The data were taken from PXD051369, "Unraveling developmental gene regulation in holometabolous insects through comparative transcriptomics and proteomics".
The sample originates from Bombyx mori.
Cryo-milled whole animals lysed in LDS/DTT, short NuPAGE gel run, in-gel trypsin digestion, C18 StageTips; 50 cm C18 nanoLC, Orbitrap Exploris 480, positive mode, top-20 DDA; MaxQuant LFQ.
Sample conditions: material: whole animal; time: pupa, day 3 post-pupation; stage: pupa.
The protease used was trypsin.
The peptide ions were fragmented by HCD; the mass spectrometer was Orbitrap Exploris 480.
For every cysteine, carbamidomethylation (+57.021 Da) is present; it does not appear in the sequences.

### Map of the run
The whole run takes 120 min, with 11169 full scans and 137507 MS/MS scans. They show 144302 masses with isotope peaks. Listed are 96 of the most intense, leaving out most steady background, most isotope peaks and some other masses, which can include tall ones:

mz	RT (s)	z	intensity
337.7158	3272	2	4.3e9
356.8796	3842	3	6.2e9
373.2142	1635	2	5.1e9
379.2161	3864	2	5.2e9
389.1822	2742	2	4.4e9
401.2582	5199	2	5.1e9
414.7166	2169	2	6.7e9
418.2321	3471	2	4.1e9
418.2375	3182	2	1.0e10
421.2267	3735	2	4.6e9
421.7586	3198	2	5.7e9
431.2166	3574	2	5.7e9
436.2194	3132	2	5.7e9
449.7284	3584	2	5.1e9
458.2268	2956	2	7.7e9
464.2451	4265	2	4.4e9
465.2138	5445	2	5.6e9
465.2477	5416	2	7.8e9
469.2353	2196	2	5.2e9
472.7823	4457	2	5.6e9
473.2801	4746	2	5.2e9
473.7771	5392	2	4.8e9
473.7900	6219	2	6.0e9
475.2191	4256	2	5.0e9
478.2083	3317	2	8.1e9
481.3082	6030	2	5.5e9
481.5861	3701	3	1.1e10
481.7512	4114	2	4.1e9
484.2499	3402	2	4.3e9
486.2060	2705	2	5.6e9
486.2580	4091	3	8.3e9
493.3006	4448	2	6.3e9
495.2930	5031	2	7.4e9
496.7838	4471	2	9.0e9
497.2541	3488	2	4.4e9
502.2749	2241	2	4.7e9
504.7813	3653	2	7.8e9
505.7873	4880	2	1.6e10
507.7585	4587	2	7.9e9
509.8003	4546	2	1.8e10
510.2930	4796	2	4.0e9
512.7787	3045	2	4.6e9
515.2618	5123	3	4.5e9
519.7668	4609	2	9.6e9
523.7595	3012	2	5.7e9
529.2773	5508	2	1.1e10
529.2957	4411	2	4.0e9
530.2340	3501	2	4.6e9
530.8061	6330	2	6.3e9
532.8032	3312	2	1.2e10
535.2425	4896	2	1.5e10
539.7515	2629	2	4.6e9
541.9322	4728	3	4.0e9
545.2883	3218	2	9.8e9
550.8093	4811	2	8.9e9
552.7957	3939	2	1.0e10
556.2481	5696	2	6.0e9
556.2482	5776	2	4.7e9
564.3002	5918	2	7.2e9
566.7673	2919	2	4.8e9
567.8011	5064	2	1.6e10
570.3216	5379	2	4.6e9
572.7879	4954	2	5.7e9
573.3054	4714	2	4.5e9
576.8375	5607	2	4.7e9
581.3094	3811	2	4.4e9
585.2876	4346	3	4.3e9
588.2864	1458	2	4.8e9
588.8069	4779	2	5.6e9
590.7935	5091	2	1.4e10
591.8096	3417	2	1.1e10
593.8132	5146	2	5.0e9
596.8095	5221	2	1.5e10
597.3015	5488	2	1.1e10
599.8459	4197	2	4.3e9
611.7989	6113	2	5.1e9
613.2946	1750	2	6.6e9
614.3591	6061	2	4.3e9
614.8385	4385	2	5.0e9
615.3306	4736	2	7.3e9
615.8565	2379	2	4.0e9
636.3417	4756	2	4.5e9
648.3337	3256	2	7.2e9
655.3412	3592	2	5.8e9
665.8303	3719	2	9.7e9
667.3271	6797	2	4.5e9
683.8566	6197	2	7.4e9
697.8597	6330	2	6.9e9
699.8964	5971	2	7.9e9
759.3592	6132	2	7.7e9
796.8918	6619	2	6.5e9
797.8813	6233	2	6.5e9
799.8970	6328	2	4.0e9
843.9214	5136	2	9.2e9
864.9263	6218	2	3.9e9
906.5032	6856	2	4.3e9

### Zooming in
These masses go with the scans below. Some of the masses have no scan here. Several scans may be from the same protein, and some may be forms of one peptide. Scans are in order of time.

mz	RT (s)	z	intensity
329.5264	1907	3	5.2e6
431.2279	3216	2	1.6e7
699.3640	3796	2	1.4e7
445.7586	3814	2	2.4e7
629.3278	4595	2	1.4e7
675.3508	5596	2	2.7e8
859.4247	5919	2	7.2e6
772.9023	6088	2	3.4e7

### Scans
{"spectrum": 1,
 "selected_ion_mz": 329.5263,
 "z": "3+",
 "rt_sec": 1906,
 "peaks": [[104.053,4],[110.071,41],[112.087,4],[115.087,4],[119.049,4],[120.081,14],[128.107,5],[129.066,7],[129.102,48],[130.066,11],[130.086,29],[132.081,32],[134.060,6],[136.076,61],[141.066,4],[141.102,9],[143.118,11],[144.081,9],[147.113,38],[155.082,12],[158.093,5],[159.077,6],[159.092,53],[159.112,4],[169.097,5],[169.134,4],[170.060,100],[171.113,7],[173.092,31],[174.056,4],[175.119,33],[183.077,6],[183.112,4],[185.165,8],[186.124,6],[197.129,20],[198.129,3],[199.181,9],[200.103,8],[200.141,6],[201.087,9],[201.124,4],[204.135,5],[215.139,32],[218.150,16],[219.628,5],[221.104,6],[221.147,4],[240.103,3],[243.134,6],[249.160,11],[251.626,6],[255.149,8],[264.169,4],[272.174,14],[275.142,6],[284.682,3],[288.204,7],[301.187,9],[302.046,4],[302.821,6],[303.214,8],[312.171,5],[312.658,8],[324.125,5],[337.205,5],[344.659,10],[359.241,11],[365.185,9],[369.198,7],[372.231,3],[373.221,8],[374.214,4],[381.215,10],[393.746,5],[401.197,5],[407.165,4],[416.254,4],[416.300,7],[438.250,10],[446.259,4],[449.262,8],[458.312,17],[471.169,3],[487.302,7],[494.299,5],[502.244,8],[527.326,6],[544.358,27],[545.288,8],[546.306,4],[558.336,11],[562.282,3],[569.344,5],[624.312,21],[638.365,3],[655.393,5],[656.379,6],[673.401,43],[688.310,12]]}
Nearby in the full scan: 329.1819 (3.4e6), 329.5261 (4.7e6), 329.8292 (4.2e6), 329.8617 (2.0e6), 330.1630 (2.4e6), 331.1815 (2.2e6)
Best hit: AEIEQLRK [confident]
Explained peaks: 147.113 [y1]; 303.214 [y2]; 416.300 [y3]; 544.358 [y4]; 673.401 [y5]; 337.205 [y5++]; 393.746 [y6++]; 201.087 [b2]; 129.102 [y1-H2O]; 130.086 [y1-NH3]; 200.141 [y3-NH3++]; 527.326 [y4-NH3]; 264.169 [y4-NH3++]; 655.393 [y5-H2O]; 656.379 [y5-NH3]; 449.262 [y7-H2O++]; 183.077 [b2-H2O]; 173.092 [a2]; 112.087 [R-NH3 immonium]

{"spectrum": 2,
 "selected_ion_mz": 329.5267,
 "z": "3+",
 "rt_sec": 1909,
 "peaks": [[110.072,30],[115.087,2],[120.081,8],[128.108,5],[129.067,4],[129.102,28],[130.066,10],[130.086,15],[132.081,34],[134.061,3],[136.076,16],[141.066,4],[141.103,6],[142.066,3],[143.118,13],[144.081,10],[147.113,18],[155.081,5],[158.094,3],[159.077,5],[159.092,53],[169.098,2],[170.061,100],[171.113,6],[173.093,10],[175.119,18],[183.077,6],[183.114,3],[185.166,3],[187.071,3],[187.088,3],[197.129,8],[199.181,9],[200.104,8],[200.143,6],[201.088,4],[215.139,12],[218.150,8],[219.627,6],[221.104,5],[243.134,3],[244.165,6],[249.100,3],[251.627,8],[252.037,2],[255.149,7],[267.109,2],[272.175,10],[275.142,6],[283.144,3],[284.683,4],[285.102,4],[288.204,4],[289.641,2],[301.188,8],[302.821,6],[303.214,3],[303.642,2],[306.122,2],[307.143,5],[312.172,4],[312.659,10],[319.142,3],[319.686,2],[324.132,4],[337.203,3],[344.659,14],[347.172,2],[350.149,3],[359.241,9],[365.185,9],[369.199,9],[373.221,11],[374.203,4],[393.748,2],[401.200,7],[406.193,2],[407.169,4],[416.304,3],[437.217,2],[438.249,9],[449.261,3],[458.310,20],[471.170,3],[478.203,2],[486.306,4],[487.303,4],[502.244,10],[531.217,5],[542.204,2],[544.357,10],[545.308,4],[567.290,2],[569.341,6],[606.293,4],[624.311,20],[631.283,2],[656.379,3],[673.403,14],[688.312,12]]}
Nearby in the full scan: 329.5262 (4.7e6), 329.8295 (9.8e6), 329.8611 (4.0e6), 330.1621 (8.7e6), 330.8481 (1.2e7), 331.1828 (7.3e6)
Same precursor as scan 1 and at about the same time. Shared peaks include that scan's b2, y1, y2, y3, y4, y5, y5++ and y6++.
Best hit: AEIEQLRK [fairly confident]
Explained peaks: 147.113 [y1]; 303.214 [y2]; 416.304 [y3]; 544.357 [y4]; 673.403 [y5]; 337.203 [y5++]; 393.748 [y6++]; 201.088 [b2]; 129.102 [y1-H2O]; 130.086 [y1-NH3]; 200.143 [y3-NH3++]; 656.379 [y5-NH3]; 449.261 [y7-H2O++]; 183.077 [b2-H2O]; 173.093 [a2]

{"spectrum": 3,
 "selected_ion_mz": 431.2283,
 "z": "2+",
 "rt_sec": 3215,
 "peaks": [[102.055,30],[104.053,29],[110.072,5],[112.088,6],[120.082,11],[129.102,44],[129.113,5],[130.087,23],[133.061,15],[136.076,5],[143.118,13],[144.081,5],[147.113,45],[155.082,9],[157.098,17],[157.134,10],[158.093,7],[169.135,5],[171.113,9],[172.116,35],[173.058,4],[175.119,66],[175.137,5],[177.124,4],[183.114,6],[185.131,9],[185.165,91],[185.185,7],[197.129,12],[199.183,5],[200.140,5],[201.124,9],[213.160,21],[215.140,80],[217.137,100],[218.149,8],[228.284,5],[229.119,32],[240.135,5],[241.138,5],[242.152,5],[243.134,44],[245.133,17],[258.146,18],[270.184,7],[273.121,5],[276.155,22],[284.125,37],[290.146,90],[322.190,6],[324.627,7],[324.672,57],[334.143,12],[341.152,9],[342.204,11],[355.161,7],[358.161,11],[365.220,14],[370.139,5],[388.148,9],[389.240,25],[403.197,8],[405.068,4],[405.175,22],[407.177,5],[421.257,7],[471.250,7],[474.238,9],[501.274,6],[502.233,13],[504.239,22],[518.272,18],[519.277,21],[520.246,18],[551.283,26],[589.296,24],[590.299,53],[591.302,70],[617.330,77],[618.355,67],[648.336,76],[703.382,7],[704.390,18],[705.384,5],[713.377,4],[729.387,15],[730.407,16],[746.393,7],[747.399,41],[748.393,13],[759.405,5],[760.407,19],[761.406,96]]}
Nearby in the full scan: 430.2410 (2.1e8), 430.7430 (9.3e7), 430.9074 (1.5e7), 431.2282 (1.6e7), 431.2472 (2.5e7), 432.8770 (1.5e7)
Best hit: MIIVDDR [fairly confident]
Explained peaks: 175.119 [y1]; 290.146 [y2]; 405.175 [y3]; 504.239 [y4]; 617.330 [y5]; 730.407 [y6]; 245.133 [b2]; 158.093 [y1-NH3]; 273.121 [y2-NH3]; 388.148 [y3-NH3]; 713.377 [y6-NH3]; 217.137 [a2]; 104.053 [M immonium]; 112.088 [R-NH3 immonium]; 129.113 [R immonium]

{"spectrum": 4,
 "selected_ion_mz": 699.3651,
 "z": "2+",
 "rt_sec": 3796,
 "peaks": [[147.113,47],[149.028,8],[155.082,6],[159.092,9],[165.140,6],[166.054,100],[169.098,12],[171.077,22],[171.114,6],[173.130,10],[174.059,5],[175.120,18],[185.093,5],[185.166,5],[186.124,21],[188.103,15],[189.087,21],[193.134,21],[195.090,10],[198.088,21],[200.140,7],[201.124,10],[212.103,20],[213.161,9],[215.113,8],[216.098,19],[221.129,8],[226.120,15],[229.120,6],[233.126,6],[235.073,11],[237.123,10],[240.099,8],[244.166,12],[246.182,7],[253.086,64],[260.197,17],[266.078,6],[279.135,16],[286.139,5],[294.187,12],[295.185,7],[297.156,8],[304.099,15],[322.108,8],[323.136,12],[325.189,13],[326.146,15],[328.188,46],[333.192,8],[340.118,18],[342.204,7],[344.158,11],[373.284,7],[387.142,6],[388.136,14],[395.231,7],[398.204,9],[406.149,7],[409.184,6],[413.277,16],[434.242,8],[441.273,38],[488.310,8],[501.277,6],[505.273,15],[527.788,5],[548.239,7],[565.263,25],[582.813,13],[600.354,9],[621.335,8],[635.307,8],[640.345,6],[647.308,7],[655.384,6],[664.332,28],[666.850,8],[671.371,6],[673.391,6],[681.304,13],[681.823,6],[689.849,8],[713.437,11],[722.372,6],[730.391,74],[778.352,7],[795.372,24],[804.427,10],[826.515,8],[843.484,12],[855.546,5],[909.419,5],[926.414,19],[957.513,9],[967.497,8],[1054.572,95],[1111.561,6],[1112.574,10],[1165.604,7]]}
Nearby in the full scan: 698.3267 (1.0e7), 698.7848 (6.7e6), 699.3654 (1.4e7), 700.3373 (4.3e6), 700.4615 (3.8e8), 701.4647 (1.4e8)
Best hit: NTQPNLPQATWK [confident]
Explained peaks: 147.113 [y1]; 333.192 [y2]; 434.242 [y3]; 505.273 [y4]; 730.391 [y6]; 843.484 [y7]; 957.513 [y8]; 1054.572 [y9]; 527.788 [y9++]; 216.098 [b2]; 344.158 [b3]; 1165.604 [y10-NH3]; 582.813 [y10-H2O++]; 198.088 [b2-H2O]; 326.146 [b3-H2O]; 188.103 [a2]; 297.156 [int. PQA]; 325.189 [int. PNL]; 398.204 [int. PQAT]; 621.335 [int. PNLPQA]; 159.092 [W immonium]

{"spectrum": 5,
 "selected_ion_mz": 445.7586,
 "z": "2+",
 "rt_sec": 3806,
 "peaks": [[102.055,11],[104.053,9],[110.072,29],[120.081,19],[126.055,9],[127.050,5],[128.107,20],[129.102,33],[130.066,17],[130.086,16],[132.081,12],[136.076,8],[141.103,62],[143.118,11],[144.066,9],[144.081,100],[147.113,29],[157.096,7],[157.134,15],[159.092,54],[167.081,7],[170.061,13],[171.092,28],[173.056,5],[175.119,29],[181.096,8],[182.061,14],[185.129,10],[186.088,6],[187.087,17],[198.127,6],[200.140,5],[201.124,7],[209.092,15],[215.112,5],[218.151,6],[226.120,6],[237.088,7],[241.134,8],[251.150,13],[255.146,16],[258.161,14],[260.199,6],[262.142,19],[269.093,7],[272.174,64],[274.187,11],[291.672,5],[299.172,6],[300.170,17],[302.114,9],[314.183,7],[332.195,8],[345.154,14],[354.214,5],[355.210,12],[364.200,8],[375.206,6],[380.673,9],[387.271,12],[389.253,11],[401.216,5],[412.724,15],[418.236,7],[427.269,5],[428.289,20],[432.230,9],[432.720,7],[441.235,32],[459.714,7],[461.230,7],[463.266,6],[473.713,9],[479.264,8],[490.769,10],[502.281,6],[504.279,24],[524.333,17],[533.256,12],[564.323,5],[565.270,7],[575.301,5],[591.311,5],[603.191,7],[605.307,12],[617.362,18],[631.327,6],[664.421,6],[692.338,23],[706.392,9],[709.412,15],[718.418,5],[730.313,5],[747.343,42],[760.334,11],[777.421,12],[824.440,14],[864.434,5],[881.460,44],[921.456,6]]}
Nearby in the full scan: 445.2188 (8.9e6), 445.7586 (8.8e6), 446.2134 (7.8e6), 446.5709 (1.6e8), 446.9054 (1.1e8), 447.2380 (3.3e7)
Best hit: LANLFGQK [fairly confident]
Explained peaks: 147.113 [y1]; 332.195 [y3]; 479.264 [y4]; 706.392 [y6]; 777.421 [y7]; 185.129 [b2]; 299.172 [b3]; 129.102 [y1-H2O]; 130.086 [y1-NH3]; 314.183 [y3-H2O]; 157.134 [a2]; 120.081 [F immonium]

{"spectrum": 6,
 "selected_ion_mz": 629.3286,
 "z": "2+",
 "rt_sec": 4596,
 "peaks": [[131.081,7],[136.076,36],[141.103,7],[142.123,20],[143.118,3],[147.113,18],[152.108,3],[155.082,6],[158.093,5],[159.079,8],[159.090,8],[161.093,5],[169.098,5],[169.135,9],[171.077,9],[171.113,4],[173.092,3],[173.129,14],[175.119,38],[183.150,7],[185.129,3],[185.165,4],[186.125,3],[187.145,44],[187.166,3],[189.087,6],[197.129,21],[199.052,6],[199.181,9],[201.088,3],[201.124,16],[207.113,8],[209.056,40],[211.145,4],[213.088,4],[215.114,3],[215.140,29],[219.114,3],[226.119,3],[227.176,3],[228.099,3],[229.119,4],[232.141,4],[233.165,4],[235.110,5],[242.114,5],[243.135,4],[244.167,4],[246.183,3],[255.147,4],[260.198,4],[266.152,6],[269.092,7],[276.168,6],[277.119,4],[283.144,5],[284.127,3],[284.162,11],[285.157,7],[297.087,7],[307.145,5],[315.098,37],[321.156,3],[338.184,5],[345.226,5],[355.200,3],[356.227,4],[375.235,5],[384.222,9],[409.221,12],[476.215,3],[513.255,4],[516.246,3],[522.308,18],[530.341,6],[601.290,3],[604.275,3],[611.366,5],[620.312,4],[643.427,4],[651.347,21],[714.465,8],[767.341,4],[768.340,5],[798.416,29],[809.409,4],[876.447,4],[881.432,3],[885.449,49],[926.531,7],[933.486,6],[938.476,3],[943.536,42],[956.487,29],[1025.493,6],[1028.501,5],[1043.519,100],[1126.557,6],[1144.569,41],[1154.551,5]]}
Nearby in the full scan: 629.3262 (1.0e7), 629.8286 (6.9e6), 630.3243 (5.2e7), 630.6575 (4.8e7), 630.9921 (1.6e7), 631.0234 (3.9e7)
Best hit: ITSASFELAYR [confident]
Explained peaks: 175.119 [y1]; 338.184 [y2]; 409.221 [y3]; 522.308 [y4]; 651.347 [y5]; 798.416 [y6]; 885.449 [y7]; 956.487 [y8]; 1043.519 [y9]; 1144.569 [y10]; 215.140 [b2]; 158.093 [y1-NH3]; 321.156 [y2-NH3]; 938.476 [y8-H2O]; 513.255 [y9-H2O++]; 1126.557 [y10-H2O]; 197.129 [b2-H2O]; 284.162 [b3-H2O]; 355.200 [b4-H2O]; 187.145 [a2]; 161.093 [int. TS-CO]; 171.077 [int. TS-H2O]; 185.129 [int. LA]; 189.087 [int. TS]; 207.113 [int. SF-CO]; 235.110 [int. SF]; 243.135 [int. EL]; 277.119 [int. FE]; 136.076 [Y immonium]

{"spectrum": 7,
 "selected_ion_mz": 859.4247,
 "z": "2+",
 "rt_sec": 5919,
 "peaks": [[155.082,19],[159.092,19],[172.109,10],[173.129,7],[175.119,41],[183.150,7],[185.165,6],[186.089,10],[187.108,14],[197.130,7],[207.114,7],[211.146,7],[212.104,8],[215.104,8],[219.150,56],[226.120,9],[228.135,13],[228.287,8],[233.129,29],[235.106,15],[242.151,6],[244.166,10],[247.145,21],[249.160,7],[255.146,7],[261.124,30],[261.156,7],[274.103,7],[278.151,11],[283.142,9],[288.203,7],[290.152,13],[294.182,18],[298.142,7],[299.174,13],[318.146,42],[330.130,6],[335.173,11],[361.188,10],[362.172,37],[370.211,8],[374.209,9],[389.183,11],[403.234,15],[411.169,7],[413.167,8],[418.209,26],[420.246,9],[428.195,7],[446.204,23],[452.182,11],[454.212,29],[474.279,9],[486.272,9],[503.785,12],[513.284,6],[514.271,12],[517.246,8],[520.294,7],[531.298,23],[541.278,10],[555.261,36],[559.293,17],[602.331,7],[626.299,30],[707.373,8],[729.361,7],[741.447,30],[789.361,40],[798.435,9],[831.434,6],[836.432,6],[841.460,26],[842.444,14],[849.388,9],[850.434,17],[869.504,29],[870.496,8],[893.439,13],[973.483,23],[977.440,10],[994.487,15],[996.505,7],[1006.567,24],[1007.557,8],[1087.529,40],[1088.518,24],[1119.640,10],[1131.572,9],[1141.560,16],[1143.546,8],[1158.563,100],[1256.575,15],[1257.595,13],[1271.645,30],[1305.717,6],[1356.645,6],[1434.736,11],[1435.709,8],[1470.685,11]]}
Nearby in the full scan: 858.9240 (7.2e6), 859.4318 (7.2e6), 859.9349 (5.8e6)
Best hit: GAGPYIANLAYATCFK as its M+1 isotope [confident]
Explained peaks: 294.182 [y2]; 454.212 [y3]; 555.261 [y4]; 626.299 [y5]; 789.361 [y6]; 973.483 [y8]; 1087.529 [y9]; 1158.563 [y10]; 1271.645 [y11]; 186.089 [b3]; 283.142 [b4]; 446.204 [b5]; 559.293 [b6]; 428.195 [b5-H2O]; 541.278 [b6-H2O]; 255.146 [a4]; 418.209 [a5]; 226.120 [int. AGP]; 299.174 [int. IAN]; 318.146 [int. GPY]; 370.211 [int. ANLA]; 374.209 [int. PYI]; 389.183 [int. AGPY]

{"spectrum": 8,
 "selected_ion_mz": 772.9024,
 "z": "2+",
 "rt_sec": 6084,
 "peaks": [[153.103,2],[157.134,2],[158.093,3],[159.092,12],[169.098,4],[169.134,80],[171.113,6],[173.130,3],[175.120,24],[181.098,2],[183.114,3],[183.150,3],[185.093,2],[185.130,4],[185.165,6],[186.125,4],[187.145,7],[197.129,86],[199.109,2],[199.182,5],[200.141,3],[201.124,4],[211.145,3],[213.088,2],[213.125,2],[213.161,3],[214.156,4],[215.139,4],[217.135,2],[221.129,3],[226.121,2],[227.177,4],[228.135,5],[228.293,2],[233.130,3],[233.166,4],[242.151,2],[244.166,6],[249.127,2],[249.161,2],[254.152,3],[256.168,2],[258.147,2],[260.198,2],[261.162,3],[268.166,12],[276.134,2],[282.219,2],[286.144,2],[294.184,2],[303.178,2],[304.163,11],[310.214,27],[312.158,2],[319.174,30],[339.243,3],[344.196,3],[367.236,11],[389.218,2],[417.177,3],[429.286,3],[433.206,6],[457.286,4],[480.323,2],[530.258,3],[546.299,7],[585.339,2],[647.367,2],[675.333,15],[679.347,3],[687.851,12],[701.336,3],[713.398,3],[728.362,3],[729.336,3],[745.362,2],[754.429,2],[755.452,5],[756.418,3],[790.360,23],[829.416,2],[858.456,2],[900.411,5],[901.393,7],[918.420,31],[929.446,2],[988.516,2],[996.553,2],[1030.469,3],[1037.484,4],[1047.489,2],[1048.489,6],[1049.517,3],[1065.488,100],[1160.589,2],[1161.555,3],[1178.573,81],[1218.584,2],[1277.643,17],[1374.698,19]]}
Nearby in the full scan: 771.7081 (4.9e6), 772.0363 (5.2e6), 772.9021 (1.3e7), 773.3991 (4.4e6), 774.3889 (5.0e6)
Best hit: GIPVIFQDELEER [confident]
Explained peaks: 175.120 [y1]; 304.163 [y2]; 433.206 [y3]; 675.333 [y5]; 790.360 [y6]; 918.420 [y7]; 1065.488 [y8]; 1178.573 [y9]; 1277.643 [y10]; 1374.698 [y11]; 687.851 [y11++]; 171.113 [b2]; 268.166 [b3]; 367.236 [b4]; 480.323 [b5]; 755.452 [b7]; 158.093 [y1-NH3]; 900.411 [y7-H2O]; 901.393 [y7-NH3]; 1161.555 [y9-NH3]; 153.103 [b2-H2O]; 339.243 [a4]; 169.134 [int. PV-CO]; 183.150 [int. IP-CO]; 185.165 [int. VI-CO]; 197.129 [int. PV]; 211.145 [int. IP]; 213.161 [int. VI]; 233.166 [int. IF-CO]; 261.162 [int. IF]; 276.134 [int. FQ]; 310.214 [int. IPV]; 389.218 [int. IFQ]; 457.286 [int. PVIF]; 585.339 [int. PVIFQ]

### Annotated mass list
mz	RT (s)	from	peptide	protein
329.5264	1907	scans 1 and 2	AEIEQLRK	Dystroglycan 1 (A0A8R2DNK9)
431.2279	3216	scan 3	MIIVDDR	Dystroglycan 1 (A0A8R2DNK9)
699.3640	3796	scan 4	NTQPNLPQATWK	CUB domain-containing protein (A0A8R2C9U5)
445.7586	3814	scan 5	LANLFGQK	Dystroglycan 1 (A0A8R2DNK9)
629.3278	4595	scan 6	ITSASFELAYR	CUB domain-containing protein (A0A8R2C9U5)
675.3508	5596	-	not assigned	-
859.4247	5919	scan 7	GAGPYIANLAYATCFK as its M+1 isotope	CUB domain-containing protein (A0A8R2C9U5)
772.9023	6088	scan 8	GIPVIFQDELEER	Dystroglycan 1 (A0A8R2DNK9)

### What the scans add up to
- Scans 1, 2, 3, 5 and 8: 4 peptides of Dystroglycan 1 (A0A8R2DNK9). These scans cover residues 936-943, 975-989 and 1104-1116 of its 1181 residues.
- Scans 4, 6 and 7: 3 peptides of CUB domain-containing protein (A0A8R2C9U5). These scans cover residues 203-214, 281-296 and 306-316 of its 409 residues.